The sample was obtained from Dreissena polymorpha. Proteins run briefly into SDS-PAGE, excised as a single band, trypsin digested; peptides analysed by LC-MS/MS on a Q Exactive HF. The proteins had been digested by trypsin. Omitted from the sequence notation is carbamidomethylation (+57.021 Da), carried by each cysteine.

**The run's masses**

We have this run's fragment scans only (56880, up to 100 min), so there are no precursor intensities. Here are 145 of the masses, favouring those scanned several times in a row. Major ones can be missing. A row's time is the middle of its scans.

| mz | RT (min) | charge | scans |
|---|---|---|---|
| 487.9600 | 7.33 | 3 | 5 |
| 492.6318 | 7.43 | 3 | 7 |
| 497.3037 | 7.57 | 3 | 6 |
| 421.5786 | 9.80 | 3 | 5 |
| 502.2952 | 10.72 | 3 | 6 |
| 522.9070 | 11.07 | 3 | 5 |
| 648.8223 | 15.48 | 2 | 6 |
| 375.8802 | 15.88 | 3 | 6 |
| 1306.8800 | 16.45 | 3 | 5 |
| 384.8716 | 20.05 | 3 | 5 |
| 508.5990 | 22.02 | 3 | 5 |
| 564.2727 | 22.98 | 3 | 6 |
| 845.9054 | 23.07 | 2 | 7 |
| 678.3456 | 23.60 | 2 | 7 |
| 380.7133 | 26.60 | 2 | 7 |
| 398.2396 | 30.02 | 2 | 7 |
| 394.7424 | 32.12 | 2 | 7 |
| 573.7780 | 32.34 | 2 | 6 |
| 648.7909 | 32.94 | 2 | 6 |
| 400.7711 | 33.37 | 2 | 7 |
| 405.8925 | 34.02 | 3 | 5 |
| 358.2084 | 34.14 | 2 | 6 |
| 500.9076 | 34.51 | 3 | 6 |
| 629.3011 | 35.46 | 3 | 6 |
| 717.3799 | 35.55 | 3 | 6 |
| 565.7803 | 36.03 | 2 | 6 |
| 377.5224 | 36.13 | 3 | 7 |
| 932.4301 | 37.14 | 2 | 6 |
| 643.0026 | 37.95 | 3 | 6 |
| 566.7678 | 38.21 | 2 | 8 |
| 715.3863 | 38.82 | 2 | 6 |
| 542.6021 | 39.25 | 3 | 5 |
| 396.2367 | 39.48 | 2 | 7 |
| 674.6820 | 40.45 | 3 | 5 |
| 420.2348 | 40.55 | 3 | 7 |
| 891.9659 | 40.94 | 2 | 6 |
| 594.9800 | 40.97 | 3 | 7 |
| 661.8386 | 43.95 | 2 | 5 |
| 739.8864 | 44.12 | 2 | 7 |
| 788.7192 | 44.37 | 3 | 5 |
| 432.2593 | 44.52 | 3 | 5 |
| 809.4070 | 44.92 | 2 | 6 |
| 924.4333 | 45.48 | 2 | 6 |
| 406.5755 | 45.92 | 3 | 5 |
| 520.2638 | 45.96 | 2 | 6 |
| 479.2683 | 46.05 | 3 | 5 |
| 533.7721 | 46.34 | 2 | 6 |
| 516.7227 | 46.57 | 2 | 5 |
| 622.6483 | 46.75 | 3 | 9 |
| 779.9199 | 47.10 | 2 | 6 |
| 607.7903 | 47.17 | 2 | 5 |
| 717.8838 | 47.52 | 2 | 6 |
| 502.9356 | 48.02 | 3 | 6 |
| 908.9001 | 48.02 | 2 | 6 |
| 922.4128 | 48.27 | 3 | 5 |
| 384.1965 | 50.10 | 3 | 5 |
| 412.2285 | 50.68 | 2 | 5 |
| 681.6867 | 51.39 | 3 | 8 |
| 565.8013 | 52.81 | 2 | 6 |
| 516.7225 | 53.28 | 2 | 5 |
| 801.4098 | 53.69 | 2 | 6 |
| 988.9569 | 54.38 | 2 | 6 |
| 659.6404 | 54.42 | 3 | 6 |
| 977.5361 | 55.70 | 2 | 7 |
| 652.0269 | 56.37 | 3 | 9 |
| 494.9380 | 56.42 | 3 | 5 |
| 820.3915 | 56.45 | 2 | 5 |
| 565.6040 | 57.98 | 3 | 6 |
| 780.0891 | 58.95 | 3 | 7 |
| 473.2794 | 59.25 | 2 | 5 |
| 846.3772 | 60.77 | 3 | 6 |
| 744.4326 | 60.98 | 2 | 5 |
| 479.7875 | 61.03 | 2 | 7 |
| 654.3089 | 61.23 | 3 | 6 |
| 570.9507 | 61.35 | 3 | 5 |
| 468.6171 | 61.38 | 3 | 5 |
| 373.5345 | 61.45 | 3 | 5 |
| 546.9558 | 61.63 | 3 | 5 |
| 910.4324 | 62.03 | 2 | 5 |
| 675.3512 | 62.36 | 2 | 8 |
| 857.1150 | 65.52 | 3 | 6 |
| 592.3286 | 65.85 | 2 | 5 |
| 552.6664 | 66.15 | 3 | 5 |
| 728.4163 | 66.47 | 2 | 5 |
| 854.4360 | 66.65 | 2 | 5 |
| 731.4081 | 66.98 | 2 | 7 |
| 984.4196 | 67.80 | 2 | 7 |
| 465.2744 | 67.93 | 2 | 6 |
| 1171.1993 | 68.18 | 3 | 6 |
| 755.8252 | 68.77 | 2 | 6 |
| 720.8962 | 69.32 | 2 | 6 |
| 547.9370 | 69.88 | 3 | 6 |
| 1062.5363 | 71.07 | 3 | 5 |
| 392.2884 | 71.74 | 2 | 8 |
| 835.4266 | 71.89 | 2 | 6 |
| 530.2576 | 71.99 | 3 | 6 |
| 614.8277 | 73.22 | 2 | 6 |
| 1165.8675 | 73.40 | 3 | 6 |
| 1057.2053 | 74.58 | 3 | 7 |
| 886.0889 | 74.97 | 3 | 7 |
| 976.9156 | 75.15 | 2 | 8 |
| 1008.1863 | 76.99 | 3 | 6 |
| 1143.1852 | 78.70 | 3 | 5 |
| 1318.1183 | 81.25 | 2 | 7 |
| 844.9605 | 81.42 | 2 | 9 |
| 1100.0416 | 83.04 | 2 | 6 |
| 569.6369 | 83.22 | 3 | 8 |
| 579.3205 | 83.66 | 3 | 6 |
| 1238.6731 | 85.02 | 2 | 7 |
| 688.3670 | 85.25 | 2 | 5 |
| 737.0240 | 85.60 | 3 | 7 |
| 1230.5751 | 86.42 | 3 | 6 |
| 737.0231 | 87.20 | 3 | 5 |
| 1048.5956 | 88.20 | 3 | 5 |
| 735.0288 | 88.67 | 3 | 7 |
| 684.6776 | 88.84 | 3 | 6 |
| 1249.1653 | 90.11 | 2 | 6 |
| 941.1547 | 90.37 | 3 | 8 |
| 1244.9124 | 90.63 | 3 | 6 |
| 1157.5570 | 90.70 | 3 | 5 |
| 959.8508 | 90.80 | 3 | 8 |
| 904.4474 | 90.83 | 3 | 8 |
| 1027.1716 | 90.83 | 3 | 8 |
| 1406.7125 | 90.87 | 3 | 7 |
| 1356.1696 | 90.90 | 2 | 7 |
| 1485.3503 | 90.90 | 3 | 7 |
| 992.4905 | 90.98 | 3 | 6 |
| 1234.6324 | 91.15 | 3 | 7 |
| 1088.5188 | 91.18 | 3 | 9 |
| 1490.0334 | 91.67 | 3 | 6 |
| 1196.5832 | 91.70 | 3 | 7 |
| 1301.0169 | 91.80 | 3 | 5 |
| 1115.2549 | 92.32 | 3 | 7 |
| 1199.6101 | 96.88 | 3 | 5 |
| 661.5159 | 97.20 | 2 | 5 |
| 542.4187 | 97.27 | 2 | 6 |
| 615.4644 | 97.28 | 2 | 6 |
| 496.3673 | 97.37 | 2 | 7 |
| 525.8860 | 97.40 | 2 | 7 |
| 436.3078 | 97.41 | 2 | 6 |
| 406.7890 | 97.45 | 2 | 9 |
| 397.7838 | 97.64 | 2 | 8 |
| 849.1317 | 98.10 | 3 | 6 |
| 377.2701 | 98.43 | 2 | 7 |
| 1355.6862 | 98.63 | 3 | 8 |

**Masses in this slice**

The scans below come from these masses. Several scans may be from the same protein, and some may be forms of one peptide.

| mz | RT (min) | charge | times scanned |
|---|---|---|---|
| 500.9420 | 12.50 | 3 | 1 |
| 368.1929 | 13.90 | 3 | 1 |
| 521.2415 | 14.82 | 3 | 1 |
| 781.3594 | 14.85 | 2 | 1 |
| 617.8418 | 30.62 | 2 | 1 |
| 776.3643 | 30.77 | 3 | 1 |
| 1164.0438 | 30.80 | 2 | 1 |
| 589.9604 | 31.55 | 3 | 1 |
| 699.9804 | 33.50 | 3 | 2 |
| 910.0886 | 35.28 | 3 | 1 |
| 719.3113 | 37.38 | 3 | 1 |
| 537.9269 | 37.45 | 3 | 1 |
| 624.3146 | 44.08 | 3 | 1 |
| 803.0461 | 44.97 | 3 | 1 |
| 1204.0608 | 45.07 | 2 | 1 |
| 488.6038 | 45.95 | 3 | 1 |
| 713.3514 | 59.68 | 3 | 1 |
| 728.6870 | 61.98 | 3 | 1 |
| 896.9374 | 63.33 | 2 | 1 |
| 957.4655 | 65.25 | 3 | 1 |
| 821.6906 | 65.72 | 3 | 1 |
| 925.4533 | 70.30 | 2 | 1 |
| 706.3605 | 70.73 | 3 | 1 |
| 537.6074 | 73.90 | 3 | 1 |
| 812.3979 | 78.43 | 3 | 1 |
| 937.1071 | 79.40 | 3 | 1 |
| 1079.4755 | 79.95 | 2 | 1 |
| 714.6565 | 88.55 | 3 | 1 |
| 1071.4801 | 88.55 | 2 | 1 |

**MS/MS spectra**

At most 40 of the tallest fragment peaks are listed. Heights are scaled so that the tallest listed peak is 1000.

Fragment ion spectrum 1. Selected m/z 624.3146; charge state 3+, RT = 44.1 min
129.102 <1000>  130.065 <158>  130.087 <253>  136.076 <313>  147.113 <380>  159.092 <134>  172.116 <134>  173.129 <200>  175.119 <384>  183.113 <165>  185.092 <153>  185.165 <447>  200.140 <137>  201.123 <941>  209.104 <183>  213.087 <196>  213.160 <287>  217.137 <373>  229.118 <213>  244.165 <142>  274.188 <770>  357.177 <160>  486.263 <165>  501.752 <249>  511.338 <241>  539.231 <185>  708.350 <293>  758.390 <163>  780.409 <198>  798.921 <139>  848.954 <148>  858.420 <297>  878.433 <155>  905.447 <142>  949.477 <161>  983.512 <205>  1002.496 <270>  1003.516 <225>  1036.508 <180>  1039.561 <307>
Leading candidate: DLQVSLEDIHQGCTKK (probable)
Explained peaks: 129.102 y1-18, 201.123 a2, 147.113 y1, 858.420 y7, 708.350 y12^2, 130.087 y1-17, 229.118 b2, 486.263 y8^2, 357.177 b3

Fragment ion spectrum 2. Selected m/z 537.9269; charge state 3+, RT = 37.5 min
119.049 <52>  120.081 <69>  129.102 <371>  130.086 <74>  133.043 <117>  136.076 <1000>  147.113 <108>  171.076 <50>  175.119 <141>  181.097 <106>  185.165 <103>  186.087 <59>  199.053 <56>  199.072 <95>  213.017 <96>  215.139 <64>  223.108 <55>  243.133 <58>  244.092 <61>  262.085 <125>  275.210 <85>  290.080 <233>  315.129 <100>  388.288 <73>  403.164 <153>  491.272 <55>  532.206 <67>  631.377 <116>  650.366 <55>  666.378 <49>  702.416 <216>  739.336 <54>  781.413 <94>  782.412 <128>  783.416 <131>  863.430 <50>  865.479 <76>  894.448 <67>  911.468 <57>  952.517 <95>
Leading candidate: CEIEQSYANELKK (confident)
Explained peaks: 136.076 imm. Y, 129.102 y1-18, 290.080 b2, 702.416 y6, 403.164 b3, 262.085 a2, 133.043 a1, 631.377 y5, 147.113 y1, 315.129 int ANE, 952.517 y8, 275.210 y2, 865.479 y7, 130.086 y1-17, 388.288 y3, 532.206 b4, 215.139 int EI-28, 244.092 int NE, 186.087 int AN, 243.133 int EI

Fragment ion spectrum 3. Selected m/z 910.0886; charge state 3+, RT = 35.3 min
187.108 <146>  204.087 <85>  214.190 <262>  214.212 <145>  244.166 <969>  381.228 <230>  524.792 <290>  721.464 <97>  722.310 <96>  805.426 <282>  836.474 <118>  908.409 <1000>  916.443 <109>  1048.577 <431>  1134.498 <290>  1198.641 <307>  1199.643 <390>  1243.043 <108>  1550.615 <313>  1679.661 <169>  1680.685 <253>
Leading candidate: SVSAERYDPEADDDEPDDKIVHPK isolated at M+1 (probable)
Explained peaks: 908.409 b8, 244.166 y2, 1048.577 y9, 1550.615 b14, 524.792 y9^2, 1134.498 b10, 381.228 y3, 1679.661 b15, 187.108 b2, 721.464 y6

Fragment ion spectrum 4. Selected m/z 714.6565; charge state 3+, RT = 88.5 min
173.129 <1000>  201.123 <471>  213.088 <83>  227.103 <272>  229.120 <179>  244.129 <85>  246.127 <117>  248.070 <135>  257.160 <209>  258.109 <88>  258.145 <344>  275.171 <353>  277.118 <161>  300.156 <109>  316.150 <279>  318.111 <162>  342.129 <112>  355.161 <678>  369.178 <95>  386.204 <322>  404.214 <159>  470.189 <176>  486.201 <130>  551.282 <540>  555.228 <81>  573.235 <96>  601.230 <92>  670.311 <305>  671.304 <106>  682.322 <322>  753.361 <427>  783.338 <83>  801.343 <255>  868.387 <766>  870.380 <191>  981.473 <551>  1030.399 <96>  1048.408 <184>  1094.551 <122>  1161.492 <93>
Leading candidate: SLDPEQMSCILDAMFEQK (confident)
Explained peaks: 173.129 a2, 868.387 y7, 355.161 int PEQ, 981.473 y8, 551.282 y4, 201.123 b2, 753.361 y6, 275.171 y2, 258.145 y2-17, 386.204 y3-18, 682.322 y5, 670.311 b6, 316.150 b3, 227.103 int PE, 801.343 b7, 257.160 y2-18, 1048.408 b9, 229.120 int LD, 470.189 int DPEQ, 318.111 int DAM, 277.118 int FE, 404.214 y3, 248.070 int SC, 486.201 int PEQM, 1094.551 y9, 342.129 int DPE, 300.156 int LDA, 1030.399 b9-18, 573.235 int PEQMS, 1161.492 b10, 258.109 int EQ, 213.088 int DP, 783.338 b7-18

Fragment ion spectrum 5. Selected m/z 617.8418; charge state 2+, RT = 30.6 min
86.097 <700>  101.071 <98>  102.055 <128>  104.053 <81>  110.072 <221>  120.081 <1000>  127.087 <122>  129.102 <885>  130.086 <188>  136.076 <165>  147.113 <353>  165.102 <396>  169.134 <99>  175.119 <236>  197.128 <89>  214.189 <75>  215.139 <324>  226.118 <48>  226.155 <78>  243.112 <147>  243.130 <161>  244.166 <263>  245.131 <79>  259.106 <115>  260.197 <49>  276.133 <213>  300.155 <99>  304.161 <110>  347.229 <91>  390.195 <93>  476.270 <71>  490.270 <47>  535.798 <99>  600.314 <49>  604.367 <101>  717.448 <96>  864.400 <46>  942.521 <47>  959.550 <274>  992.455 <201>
Leading candidate: FQNQLKESLK (confident)
Explained peaks: 120.081 imm. F, 129.102 y1-18, 86.097 imm. L/I, 147.113 y1, 959.550 y8, 276.133 b2, 130.086 y1-17, 102.055 imm. E, 259.106 b2-17, 604.367 y5, 535.798 y9-17^2, 101.071 imm. Q, 717.448 y6, 347.229 y3, 476.270 y4, 260.197 y2, 942.521 y8-17

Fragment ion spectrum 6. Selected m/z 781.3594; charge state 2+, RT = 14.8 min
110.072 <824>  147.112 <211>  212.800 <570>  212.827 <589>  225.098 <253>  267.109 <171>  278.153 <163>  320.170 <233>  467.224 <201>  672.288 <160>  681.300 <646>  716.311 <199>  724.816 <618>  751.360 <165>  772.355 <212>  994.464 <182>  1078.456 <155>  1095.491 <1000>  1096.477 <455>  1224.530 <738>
Leading candidate: ISHETNEREGMMK (confident)
Explained peaks: 1095.491 y9, 110.072 imm. H, 1224.530 y10, 681.300 y11^2, 724.816 y12^2, 225.098 int SH, 320.170 b3-18, 772.355 precursor-18^2, 147.112 y1, 467.224 b4, 267.109 int HE, 751.360 y6, 278.153 y2, 672.288 y11-18^2, 1078.456 y9-17

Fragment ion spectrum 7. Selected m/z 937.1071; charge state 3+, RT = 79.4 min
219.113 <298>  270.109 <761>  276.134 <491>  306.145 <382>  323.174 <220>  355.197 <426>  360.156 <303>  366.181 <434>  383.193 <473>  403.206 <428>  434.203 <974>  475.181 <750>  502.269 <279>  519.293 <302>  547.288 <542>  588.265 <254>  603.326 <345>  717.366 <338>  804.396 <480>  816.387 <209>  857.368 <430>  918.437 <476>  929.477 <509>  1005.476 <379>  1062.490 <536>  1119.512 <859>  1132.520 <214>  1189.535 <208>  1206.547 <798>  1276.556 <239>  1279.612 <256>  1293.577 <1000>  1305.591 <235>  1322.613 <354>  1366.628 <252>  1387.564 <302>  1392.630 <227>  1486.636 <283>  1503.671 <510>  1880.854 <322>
Leading candidate: TGFQIPGDIPFDDLSSGGSNSNSLNNR (confident)
Explained peaks: 1293.577 y13, 434.203 b4, 1119.512 y11, 1206.547 y12, 270.109 int PGD, 475.181 int PFDD, 547.288 b5, 1062.490 y10, 1503.671 y15-18, 929.477 b9, 276.134 int FQ, 804.396 y7, 918.437 y8, 383.193 int IPGD, 403.206 y3, 306.145 b3, 1005.476 y9, 603.326 y5, 717.366 y6, 1880.854 y18, 360.156 int PFD, 519.293 a5, 588.265 int PFDDL, 1276.556 y13-17, 816.387 b8

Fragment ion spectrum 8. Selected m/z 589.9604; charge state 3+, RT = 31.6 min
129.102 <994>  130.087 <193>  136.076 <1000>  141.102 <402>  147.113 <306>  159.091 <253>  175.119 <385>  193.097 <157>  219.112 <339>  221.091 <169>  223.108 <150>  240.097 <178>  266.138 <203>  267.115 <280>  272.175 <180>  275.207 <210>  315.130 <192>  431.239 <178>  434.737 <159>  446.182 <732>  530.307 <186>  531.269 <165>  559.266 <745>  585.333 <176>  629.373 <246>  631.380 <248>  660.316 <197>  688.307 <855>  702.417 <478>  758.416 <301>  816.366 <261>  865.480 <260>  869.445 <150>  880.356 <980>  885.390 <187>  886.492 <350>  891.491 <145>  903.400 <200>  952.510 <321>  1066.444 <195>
Compared with scan 2, the neutral mass is about 156.10 Da heavier. Shared peaks include scan 2's y1, y2, y5, y6, y7 and y8. Shifted by that mass: that scan's b2 to 446.182 (b3 here), b3 to 559.266 (b4 here), b4 to 688.307 (b5 here).
Leading candidate: RCEIEQSYANELKK (confident)
Explained peaks: 136.076 imm. Y, 129.102 y1-18, 688.307 b5, 559.266 b4, 446.182 b3, 702.417 y6, 952.510 y8, 147.113 y1, 816.366 b6, 865.480 y7, 631.380 y5, 275.207 y2, 903.400 b7, 660.316 a5, 130.087 y1-17, 315.130 int ANE, 885.390 b7-18, 531.269 a4

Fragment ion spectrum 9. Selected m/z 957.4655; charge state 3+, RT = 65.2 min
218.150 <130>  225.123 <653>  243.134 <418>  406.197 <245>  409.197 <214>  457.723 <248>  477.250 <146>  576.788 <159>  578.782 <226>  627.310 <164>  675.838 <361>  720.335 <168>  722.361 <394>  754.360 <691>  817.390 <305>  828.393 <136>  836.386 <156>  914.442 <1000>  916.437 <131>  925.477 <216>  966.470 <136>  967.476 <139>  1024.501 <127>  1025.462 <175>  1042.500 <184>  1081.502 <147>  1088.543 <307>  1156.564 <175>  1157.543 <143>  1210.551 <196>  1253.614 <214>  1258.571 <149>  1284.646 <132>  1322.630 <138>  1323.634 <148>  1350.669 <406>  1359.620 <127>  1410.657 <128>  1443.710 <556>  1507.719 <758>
Leading candidate: FLPLSTHEYPVQVTTDQPPPESMTR (probable)
Explained peaks: 914.442 y8, 1088.543 b9, 817.390 y7, 457.723 y8^2, 925.477 b8, 409.197 y7^2, 1042.500 y9, 1025.462 y9-17, 720.335 y6, 1258.571 y11, 1024.501 y9-18, 1359.620 y12

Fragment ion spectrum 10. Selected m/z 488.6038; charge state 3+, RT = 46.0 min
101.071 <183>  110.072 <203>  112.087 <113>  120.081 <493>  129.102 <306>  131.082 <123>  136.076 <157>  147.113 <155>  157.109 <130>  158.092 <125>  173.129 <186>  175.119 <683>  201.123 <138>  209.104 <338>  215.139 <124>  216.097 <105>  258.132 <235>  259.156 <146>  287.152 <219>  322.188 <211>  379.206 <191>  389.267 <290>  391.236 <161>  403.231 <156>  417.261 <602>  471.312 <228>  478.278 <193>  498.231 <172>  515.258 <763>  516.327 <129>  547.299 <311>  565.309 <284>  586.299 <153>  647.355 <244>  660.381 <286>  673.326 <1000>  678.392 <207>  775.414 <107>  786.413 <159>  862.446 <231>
Leading candidate: AHLGVSIISAPNER (confident)
Explained peaks: 673.326 y6, 515.258 y4, 175.119 y1, 209.104 b2, 547.299 b6-18, 660.381 b7-18, 565.309 b6, 258.132 y4^2, 322.188 b3, 678.392 b7, 110.072 imm. H, 478.278 b5, 379.206 b4, 173.129 int SI-28, 498.231 y4-17, 786.413 y7, 586.299 y5, 201.123 int SI, 157.109 y1-18, 158.092 y1-17, 112.087 imm. R-17

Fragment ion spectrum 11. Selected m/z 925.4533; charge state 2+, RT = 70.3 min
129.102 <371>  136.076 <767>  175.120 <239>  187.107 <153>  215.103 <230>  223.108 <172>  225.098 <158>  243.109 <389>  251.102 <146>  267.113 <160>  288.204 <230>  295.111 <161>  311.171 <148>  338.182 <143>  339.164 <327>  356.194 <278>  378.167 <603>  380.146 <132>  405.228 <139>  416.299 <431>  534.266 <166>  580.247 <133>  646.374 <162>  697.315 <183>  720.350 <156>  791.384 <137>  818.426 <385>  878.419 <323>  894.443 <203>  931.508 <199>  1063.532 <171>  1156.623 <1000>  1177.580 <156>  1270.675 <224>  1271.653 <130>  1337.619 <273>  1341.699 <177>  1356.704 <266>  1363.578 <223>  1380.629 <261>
Leading candidate: DVYMANPQLGDADVLTK (confident)
Explained peaks: 1156.623 y11, 136.076 imm. Y, 378.167 b3, 818.426 y8, 129.102 y1-18, 215.103 b2, 1270.675 y12, 931.508 y9, 1341.699 y13, 646.374 y6, 187.107 a2, 580.247 b5

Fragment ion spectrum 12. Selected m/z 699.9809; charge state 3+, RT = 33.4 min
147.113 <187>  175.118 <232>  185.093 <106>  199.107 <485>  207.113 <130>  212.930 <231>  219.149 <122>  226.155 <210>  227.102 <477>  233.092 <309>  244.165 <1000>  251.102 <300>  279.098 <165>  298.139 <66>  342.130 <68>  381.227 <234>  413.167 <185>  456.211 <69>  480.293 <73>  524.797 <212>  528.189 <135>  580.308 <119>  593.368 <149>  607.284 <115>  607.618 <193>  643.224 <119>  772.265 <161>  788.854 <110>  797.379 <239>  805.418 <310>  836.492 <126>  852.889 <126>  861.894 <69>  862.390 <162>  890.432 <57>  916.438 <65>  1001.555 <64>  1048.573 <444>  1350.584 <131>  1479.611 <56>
Leading candidate: YDPEADDDEPDDKIVHPK (confident)
Explained peaks: 244.165 y2, 199.107 int PE-28, 227.102 int PE, 1048.573 y9, 251.102 a2, 797.379 y14^2, 381.227 y3, 524.797 y9^2, 226.155 y2-18, 607.618 y16^3+i, 147.113 y1, 413.167 int DPEA, 279.098 b2, 593.368 y5, 836.492 y7, 852.889 y15-18^2, 643.224 int PEADDD, 580.308 y10-18^2, 607.284 y16^3, 788.854 y14-17^2, 480.293 y4, 456.211 int PDDK, 861.894 y15^2, 342.130 int DPE, 298.139 int PEA

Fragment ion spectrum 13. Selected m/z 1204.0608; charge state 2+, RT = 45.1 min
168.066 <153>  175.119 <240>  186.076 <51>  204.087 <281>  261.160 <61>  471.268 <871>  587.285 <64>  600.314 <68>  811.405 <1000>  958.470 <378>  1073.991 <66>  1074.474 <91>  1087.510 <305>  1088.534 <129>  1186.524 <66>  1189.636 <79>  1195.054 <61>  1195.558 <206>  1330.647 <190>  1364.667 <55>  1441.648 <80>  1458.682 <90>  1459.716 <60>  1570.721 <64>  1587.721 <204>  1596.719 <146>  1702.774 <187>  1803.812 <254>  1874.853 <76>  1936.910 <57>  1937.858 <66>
Leading candidate: IFGNTATDEQKDEFPNEPAQR (confident)
Explained peaks: 811.405 y7, 471.268 y4, 958.470 y8, 1087.510 y9, 1803.812 y15, 175.119 y1, 1195.558 precursor-17^2, 1587.721 y13, 1330.647 y11, 1702.774 y14, 1596.719 b14, 1458.682 y12, 1441.648 y12-17, 1874.853 y16, 600.314 y5, 1073.991 y19^2, 587.285 b6-17, 1570.721 y13-17, 261.160 b2, 1195.054 precursor-18^2

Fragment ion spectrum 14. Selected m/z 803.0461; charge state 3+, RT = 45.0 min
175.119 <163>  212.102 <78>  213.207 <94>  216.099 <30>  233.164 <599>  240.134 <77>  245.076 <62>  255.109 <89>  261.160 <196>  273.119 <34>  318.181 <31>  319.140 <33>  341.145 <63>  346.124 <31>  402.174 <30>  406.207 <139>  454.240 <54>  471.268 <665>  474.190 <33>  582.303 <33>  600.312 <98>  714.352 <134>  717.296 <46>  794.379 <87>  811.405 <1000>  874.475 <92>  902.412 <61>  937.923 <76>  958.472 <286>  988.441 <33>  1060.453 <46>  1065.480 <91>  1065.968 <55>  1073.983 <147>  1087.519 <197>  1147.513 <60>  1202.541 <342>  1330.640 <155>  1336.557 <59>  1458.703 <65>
The same neutral mass as scan 13, at another charge and at about the same time. Shared peaks include scan 13's y4, y5, y7, y8, y9, y11, y12 and y19^2.
Leading candidate: IFGNTATDEQKDEFPNEPAQR (confident)
Explained peaks: 811.405 y7, 471.268 y4, 233.164 a2, 1202.541 y10, 958.472 y8, 1087.519 y9, 261.160 b2, 175.119 y1, 1330.640 y11, 1073.983 y19^2, 406.207 y7^2, 714.352 y6, 600.312 y5, 1065.480 y19-17^2, 255.109 int GNT-18, 794.379 y13^2, 212.102 int PN, 937.923 y16^2, 1458.703 y12, 341.145 int PNE, 245.076 int DE, 902.412 y15^2, 1147.513 y20^2, 454.240 y4-17, 1060.453 b10-17, 273.119 int GNT, 319.140 int FGN, 582.303 y5-18, 346.124 int TDE, 318.181 b3, 216.099 int NT

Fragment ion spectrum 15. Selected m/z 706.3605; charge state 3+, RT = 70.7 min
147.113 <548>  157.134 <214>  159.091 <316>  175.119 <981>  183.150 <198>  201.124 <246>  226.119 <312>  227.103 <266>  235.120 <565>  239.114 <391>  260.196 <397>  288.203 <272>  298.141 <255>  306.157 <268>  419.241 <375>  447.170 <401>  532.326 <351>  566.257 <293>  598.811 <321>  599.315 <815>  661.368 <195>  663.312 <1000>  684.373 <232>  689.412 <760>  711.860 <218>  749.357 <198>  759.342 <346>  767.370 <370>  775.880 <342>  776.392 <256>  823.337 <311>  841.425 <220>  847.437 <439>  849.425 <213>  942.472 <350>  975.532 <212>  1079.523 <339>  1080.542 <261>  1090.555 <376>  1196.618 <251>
Leading candidate: HTDKGIDFLDKYYNFLK (confident)
Explained peaks: 147.113 y1, 847.437 y6, 260.196 y2, 239.114 b2, 1090.555 y8, 767.370 b7, 684.373 y5, 975.532 y7, 749.357 b7-18

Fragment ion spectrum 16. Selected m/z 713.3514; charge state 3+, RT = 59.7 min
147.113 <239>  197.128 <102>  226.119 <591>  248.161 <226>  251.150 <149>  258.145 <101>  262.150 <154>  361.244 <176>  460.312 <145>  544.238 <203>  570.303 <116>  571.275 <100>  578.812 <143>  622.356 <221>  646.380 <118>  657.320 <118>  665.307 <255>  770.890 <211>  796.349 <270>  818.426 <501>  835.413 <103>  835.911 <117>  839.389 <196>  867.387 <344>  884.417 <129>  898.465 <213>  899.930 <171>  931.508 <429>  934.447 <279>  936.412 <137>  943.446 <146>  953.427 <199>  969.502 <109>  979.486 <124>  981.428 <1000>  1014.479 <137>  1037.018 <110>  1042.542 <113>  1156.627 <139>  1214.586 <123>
Leading candidate: MRDVYMANPQLGDADVLTK isolated at M+1 (confident)
Explained peaks: 981.428 b8, 226.119 int PQ, 818.426 y8, 931.508 y9, 867.387 b7, 796.349 b6, 665.307 b5, 147.113 y1, 248.161 y2, 953.427 a8, 839.389 a7, 361.244 y3, 460.312 y4, 578.812 y11^2, 1156.627 y11, 646.380 y6, 570.303 y11-17^2, 1042.542 y10-17

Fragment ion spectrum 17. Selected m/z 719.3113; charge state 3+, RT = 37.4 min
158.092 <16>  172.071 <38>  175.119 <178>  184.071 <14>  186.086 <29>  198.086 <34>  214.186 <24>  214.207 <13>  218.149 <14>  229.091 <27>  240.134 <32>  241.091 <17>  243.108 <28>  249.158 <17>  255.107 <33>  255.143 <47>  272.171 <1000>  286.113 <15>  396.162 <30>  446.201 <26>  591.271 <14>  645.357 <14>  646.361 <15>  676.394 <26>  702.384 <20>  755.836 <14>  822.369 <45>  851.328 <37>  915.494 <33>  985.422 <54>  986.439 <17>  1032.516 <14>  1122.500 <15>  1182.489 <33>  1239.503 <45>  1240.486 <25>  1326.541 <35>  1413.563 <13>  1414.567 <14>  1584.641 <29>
Leading candidate: AGGGGGGGSSGPSFHYSYQGDPR isolated at M+1 (probable)
Explained peaks: 272.171 y2, 175.119 y1, 985.422 y8, 255.143 y2-17, 822.369 y7, 172.071 int GGG, 396.162 b7-18, 186.086 b3, 243.108 b4, 229.091 int GGGG, 158.092 a3, 1122.500 y9, 755.836 y13^2

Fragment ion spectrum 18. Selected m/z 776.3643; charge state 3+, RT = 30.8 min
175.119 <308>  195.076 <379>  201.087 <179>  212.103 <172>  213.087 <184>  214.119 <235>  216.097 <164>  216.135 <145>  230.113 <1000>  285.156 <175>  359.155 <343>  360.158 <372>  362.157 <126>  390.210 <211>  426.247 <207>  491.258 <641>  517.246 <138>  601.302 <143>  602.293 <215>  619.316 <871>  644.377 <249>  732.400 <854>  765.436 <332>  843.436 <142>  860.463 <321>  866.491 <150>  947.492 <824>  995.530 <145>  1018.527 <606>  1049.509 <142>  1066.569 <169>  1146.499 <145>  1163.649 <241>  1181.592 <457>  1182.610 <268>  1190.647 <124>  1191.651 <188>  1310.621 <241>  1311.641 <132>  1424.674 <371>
Leading candidate: TQEAEESKNEYASQLQTTNR (confident)
Explained peaks: 230.113 b2, 619.316 y5, 732.400 y6, 947.492 y8, 491.258 y4, 1018.527 y9, 1181.592 y10, 1424.674 y12, 359.155 b3, 860.463 y7, 175.119 y1, 602.293 y5-17, 390.210 y3, 213.087 b2-17, 201.087 int EA, 212.103 b2-18, 216.097 int SQ, 216.135 int SK, 1146.499 b10, 601.302 y5-18, 843.436 y7-17

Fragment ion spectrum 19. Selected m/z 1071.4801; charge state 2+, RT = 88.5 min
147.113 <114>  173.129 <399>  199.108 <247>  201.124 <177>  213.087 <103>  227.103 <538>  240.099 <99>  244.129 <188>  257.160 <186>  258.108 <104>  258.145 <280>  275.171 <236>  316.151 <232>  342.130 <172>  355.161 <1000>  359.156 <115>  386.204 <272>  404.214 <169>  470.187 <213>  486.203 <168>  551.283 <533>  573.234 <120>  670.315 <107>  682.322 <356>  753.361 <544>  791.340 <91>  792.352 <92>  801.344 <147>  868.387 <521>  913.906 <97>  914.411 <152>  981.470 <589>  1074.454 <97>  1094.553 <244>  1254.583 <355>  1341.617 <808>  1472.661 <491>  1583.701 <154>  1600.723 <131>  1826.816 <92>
Same neutral mass as scan 4, in a different charge state and at about the same time. Recurring here: scan 4's y2, y3, y4, y5, y6, y7, y8 and y9.
Leading candidate: SLDPEQMSCILDAMFEQK (confident)
Explained peaks: 355.161 int PEQ, 1341.617 y11, 981.470 y8, 753.361 y6, 227.103 int PE, 551.283 y4, 868.387 y7, 1472.661 y12, 173.129 a2, 682.322 y5, 1254.583 y10, 258.145 y2-17, 386.204 y3-18, 199.108 int PE-28, 1094.553 y9, 275.171 y2, 316.151 b3, 470.187 int DPEQ, 257.160 y2-18, 201.124 b2, 342.130 int DPE, 404.214 y3, 486.203 int PEQM, 1583.701 y13-17, 914.411 y15^2+i, 801.344 b7, 1600.723 y13, 573.234 int PEQMS, 147.113 y1, 258.108 int EQ, 213.087 int DP, 240.099 int EQ-18, 913.906 y15^2, 792.352 y13-17^2, 1826.816 y15

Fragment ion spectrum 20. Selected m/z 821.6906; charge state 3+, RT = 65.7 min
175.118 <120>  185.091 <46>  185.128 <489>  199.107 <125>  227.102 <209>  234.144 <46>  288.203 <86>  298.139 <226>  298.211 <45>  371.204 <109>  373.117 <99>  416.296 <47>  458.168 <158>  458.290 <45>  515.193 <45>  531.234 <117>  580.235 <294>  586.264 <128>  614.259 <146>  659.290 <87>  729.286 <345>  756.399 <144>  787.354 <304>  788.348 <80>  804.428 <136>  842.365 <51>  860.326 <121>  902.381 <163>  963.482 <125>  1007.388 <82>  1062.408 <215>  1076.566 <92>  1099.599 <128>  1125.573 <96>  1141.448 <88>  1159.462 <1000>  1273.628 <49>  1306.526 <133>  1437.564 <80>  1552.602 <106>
Leading candidate: ALLPEACGVDMFPCDGAQCHSK (confident)
Explained peaks: 1159.462 y10, 185.128 b2, 787.354 y7, 580.235 y10^2, 298.139 int PEA, 1062.408 y9, 227.102 int PE, 902.381 y8, 458.168 int PEAC, 614.259 int PEACGV, 1306.526 y11, 199.107 int PE-28, 531.234 y4, 371.204 y3, 1552.602 y13, 373.117 int PCD, 1141.448 y10-18, 659.290 y5, 1437.564 y12, 234.144 y2, 515.193 int PEACG, 298.211 b3

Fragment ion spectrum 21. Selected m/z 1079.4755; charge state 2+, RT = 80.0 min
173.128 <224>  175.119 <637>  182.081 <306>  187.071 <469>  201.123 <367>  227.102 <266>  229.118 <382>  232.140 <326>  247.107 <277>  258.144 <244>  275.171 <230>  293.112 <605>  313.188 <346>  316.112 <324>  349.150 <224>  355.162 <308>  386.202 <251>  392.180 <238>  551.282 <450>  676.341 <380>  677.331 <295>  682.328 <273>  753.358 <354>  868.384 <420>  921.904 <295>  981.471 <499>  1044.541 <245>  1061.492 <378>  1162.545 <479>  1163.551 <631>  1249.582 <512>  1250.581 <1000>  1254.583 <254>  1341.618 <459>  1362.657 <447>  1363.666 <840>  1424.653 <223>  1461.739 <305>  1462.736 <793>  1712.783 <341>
Compared with scan 4, this peptide measures about 15.99 Da heavier. Recurring here: scan 4's b2, y2, y4, y5, y6, y7 and y8.
Leading candidate: SLDPEQM[+15.9949]SCILDAMFEQK (confident)
Explained peaks: 981.471 y8, 1341.618 y11, 551.282 y4, 868.384 y7, 201.123 b2, 753.358 y6, 355.162 int PEQ, 921.904 y15^2, 682.328 y5, 1254.583 y10, 386.202 y3-18, 258.144 y2-17, 275.171 y2, 173.128 a2, 1424.653 y12-64

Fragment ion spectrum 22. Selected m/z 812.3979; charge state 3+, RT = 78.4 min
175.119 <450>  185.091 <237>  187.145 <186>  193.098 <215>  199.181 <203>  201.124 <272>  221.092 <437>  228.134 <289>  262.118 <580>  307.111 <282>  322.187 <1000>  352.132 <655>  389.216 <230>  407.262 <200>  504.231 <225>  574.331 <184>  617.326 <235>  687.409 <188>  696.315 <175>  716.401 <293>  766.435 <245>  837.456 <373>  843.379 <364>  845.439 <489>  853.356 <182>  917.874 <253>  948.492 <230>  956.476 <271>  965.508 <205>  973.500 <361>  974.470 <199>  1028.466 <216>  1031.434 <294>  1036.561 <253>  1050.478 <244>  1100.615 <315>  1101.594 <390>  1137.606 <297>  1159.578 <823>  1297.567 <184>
Leading candidate: KKEEEDYQFTTAQAFLDMLK (probable)
Explained peaks: 837.456 y7, 1137.606 y10, 956.476 b16-18^2, 1036.561 y9, 1050.478 b8, 948.492 y8-17, 965.508 y8

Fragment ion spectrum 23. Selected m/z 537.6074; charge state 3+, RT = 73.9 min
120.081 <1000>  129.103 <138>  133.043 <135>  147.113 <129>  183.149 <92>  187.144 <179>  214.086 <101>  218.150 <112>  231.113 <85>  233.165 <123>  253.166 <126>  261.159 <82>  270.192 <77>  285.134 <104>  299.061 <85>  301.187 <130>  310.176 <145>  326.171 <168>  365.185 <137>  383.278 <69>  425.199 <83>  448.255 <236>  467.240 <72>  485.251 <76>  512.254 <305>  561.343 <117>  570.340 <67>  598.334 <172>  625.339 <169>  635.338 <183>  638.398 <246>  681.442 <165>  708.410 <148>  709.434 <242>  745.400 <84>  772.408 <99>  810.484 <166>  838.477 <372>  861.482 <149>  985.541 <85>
Leading candidate: HFSLLFACPIDYK (confident)
Explained peaks: 120.081 imm. F, 635.338 y5, 598.334 b5, 326.171 int PID, 310.176 y2, 129.103 y1-18, 133.043 imm. C(cam), 147.113 y1, 285.134 b2, 745.400 b6, 425.199 y3, 485.251 b4, 467.240 b4-18, 570.340 a5
Probable second peptide in the scan: LRLPTGAEFLFM[+15.9949]AK [z=3] - 218.150 y2, 270.192 b2, 365.185 y3, 383.278 b3, 512.254 y4, 625.339 y5, 638.398 b6, 709.434 b7, 772.408 y6, 838.477 b8, 985.541 b9

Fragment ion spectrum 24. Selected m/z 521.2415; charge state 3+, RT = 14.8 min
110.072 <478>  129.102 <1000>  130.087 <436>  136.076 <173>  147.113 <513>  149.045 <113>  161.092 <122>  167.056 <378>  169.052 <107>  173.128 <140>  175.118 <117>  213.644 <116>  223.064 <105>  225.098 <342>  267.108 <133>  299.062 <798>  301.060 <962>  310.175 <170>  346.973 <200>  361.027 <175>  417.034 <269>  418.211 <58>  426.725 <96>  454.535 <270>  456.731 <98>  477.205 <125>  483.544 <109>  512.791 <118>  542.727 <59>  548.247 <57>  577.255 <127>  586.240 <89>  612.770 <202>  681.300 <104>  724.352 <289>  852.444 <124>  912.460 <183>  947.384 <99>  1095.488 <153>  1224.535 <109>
The same neutral mass as scan 6, in a different charge state and at about the same time. Recurring here: scan 6's y1, y9, y10 and y11^2.
Leading candidate: ISHETNEREGMMK (probable)
Explained peaks: 129.102 y1-18, 147.113 y1, 110.072 imm. H, 130.087 y1-17, 225.098 y4-17^2, 454.535 y11^3, 612.770 y10^2, 1095.488 y9, 173.128 a2, 1224.535 y10, 483.544 y12^3, 681.300 y11^2, 548.247 y9^2

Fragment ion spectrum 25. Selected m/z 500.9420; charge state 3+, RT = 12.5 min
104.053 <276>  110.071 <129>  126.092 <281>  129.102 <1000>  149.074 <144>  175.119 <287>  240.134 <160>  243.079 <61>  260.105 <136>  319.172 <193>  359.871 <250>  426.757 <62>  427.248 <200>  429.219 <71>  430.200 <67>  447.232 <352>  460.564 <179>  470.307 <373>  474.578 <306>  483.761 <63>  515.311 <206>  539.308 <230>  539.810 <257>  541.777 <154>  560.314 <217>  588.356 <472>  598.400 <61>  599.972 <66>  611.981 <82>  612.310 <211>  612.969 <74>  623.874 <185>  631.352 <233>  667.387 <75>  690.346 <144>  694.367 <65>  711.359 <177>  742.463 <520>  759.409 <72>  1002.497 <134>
Leading candidate: LKEKNEQALQGSR (confident)
Explained peaks: 447.232 y4, 175.119 y1, 631.352 y6, 560.314 y5, 319.172 y3, 1002.497 y9, 759.409 y7, 429.219 y4-18, 430.200 y4-17, 694.367 y12^2

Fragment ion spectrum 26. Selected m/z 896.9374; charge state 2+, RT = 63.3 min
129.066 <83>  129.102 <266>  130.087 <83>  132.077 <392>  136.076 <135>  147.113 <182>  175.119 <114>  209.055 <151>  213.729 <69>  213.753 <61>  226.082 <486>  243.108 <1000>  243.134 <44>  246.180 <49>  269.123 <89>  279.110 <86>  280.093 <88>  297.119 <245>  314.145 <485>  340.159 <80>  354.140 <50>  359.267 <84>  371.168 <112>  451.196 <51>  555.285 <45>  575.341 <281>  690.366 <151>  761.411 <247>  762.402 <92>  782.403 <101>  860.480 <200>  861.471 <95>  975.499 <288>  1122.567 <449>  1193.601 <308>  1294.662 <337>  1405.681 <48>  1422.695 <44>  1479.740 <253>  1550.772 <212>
Leading candidate: NQAGQTAFDVADSELVK (confident)
Explained peaks: 243.108 b2, 226.082 b2-17, 314.145 b3, 1122.567 y10, 1294.662 y12, 1193.601 y11, 975.499 y9, 575.341 y5, 129.102 y1-18, 1479.740 y14, 761.411 y7, 297.119 b3-17, 1550.772 y15, 860.480 y8, 147.113 y1, 690.366 y6, 371.168 b4, 359.267 y3, 130.087 y1-17, 129.066 int AG, 354.140 b4-17, 246.180 y2, 1405.681 y13-17, 1422.695 y13, 243.134 int EL

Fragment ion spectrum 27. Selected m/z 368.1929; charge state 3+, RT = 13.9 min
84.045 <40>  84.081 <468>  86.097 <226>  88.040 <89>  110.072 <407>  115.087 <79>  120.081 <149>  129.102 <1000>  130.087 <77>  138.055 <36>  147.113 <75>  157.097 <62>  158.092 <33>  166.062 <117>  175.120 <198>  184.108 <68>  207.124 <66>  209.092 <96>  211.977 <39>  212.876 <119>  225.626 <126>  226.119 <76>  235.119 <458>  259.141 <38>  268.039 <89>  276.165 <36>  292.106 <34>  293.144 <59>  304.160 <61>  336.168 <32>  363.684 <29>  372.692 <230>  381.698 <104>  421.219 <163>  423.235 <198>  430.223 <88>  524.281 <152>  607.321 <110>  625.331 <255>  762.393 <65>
Leading candidate: DKPHTTFTR (confident)
Explained peaks: 84.081 imm. K-17, 235.119 int PH, 110.072 imm. H, 625.331 y5, 372.692 y6-18^2, 175.120 y1, 423.235 y3, 421.219 y7-18^2, 524.281 y4, 120.081 imm. F, 607.321 y5-18, 381.698 y6^2, 88.040 a1, 430.223 y7^2, 226.119 b2-18, 207.124 int PH-28, 762.393 y6, 304.160 y5-18^2, 259.141 y2-17, 276.165 y2, 158.092 y1-17, 336.168 int PHT

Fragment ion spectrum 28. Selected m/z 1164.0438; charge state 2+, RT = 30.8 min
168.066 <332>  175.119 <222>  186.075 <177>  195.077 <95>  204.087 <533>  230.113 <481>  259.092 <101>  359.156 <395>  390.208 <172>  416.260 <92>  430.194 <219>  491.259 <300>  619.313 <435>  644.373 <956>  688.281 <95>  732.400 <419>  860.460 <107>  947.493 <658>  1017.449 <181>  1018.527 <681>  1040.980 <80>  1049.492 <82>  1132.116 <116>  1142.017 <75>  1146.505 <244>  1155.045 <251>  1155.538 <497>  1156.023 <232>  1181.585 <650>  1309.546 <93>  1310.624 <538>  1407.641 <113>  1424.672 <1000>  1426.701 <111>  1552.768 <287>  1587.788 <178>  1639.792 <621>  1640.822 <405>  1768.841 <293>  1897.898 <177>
Same neutral mass as scan 18, at another charge and at about the same time. The peaks in common include scan 18's y4, y5, y6, y7, y8, y9, y10 and y12.
Leading candidate: TQEAEESKNEYASQLQTTNR (confident)
Explained peaks: 1424.672 y12, 1018.527 y9, 947.493 y8, 1181.585 y10, 1639.792 y14, 1310.624 y11, 1155.538 precursor-17^2, 230.113 b2, 619.313 y5, 732.400 y6, 359.156 b3, 491.259 y4, 1768.841 y15, 1552.768 y13, 1155.045 precursor-18^2, 1146.505 b10, 175.119 y1, 430.194 b4, 1017.449 b9, 1897.898 y16, 390.208 y3, 1407.641 y12-17, 860.460 y7, 259.092 int EE, 688.281 b6, 1309.546 b11, 1049.492 y18^2, 1040.980 y18-17^2

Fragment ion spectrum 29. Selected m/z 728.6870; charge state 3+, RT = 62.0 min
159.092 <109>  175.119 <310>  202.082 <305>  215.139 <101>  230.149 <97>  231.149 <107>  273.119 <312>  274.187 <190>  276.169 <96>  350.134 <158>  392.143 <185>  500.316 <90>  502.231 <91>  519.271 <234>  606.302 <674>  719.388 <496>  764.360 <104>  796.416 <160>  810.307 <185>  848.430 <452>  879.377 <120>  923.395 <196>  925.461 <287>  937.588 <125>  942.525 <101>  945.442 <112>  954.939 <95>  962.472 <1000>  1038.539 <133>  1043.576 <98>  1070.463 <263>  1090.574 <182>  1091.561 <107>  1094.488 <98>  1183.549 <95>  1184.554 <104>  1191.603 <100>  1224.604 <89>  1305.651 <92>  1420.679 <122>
Leading candidate: KFEDMLDNTKNELSGGVMR (confident)
Explained peaks: 962.472 y9, 606.302 y6, 719.388 y7, 848.430 y8, 175.119 y1, 202.082 int SGG, 519.271 y5, 392.143 int FED, 1090.574 y10, 1420.679 y13, 879.377 b7, 945.442 y9-17, 764.360 b6, 1191.603 y11, 1094.488 b9, 230.149 int TK, 276.169 b2, 954.939 y17^2, 1305.651 y12, 502.231 b4-18

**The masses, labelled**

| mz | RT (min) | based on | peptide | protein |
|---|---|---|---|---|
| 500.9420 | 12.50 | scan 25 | LKEKNEQALQGSR | Cyclic nucleotide-binding domain-containing protein (A0A9D4GKH2) |
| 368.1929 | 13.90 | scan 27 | DKPHTTFTR | J domain-containing protein (A0A9D4BDF2) |
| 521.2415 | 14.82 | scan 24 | ISHETNEREGMMK | Formin-binding protein 1-like (A0A9D4FR11) |
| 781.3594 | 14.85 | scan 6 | ISHETNEREGMMK | Formin-binding protein 1-like (A0A9D4FR11) |
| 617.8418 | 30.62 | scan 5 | FQNQLKESLK | Formin-binding protein 1-like (A0A9D4FR11) |
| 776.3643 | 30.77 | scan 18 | TQEAEESKNEYASQLQTTNR | Formin-binding protein 1-like (A0A9D4FR11) |
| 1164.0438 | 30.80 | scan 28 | TQEAEESKNEYASQLQTTNR | Formin-binding protein 1-like (A0A9D4FR11) |
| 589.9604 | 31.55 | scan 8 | RCEIEQSYANELKK | Formin-binding protein 1-like (A0A9D4FR11) |
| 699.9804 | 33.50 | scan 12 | YDPEADDDEPDDKIVHPK | Cyclic nucleotide-binding domain-containing protein (A0A9D4GKH2) |
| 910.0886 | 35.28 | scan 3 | SVSAERYDPEADDDEPDDKIVHPK isolated at M+1 | Cyclic nucleotide-binding domain-containing protein (A0A9D4GKH2) |
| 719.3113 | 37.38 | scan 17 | AGGGGGGGSSGPSFHYSYQGDPR isolated at M+1 | J domain-containing protein (A0A9D4BDF2) |
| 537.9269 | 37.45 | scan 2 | CEIEQSYANELKK | Formin-binding protein 1-like (A0A9D4FR11) |
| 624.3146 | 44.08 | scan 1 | DLQVSLEDIHQGCTKK | J domain-containing protein (A0A9D4BDF2) |
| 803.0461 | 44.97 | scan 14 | IFGNTATDEQKDEFPNEPAQR | Formin-binding protein 1-like (A0A9D4FR11) |
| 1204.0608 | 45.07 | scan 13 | IFGNTATDEQKDEFPNEPAQR | Formin-binding protein 1-like (A0A9D4FR11) |
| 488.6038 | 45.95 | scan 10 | AHLGVSIISAPNER | C1q domain-containing protein (A0A9D4EUZ5) |
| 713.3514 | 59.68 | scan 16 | MRDVYMANPQLGDADVLTK isolated at M+1 | Formin-binding protein 1-like (A0A9D4FR11) |
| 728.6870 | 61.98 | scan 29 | KFEDMLDNTKNELSGGVMR | Formin-binding protein 1-like (A0A9D4FR11) |
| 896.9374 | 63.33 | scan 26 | NQAGQTAFDVADSELVK | Protein phosphatase 1 regulatory subunit 12B (A0A9D4DCT4) |
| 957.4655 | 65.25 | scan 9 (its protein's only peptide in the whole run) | FLPLSTHEYPVQVTTDQPPPESMTR | Friend leukemia integration 1 transcription factor (A0A9D4J7V1) (rests on one peptide) |
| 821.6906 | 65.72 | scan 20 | ALLPEACGVDMFPCDGAQCHSK | C1q domain-containing protein (A0A9D4EUZ5) |
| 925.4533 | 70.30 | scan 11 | DVYMANPQLGDADVLTK | Formin-binding protein 1-like (A0A9D4FR11) |
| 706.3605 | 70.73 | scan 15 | HTDKGIDFLDKYYNFLK | Formin-binding protein 1-like (A0A9D4FR11) |
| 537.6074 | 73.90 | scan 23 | HFSLLFACPIDYK | C1q domain-containing protein (A0A9D4EUZ5) |
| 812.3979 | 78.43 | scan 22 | KKEEEDYQFTTAQAFLDMLK | Formin-binding protein 1-like (A0A9D4FR11) |
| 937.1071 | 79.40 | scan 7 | TGFQIPGDIPFDDLSSGGSNSNSLNNR | Formin-binding protein 1-like (A0A9D4FR11) |
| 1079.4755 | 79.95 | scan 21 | SLDPEQM[+15.9949]SCILDAMFEQK | Cyclic nucleotide-binding domain-containing protein (A0A9D4GKH2) |
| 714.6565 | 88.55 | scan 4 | SLDPEQMSCILDAMFEQK | Cyclic nucleotide-binding domain-containing protein (A0A9D4GKH2) |
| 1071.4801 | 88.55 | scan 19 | SLDPEQMSCILDAMFEQK | Cyclic nucleotide-binding domain-containing protein (A0A9D4GKH2) |

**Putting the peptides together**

- Scans 1, 17 and 27: 3 peptides of J domain-containing protein (DPMN_086129, A0A9D4BDF2). These scans cover residues 74-96, 172-187 and 246-254 of its 412 residues.
- Scans 2, 5, 6, 7, 8, 11, 13, 14, 15, 16, 18, 22, 24, 28 and 29: 12 peptides of Formin-binding protein 1-like (DPMN_154553, A0A9D4FR11). These scans cover residues 17-33, 35-48, 57-76, 121-130, 178-197, 272-298, 334-354, 385-416 and 434-452 of its 578 residues.
- Scans 3, 4, 12, 19, 21 and 25: 4 peptides of Cyclic nucleotide-binding domain-containing protein (DPMN_118652, A0A9D4GKH2). These scans cover residues 39-51, 83-106 and 126-143 of its 164 residues.
- Scans 10, 20 and 23: 3 peptides of C1q domain-containing protein (DPMN_163973, A0A9D4EUZ5). These scans cover residues 127-139, 172-193 and 284-297 of its 408 residues.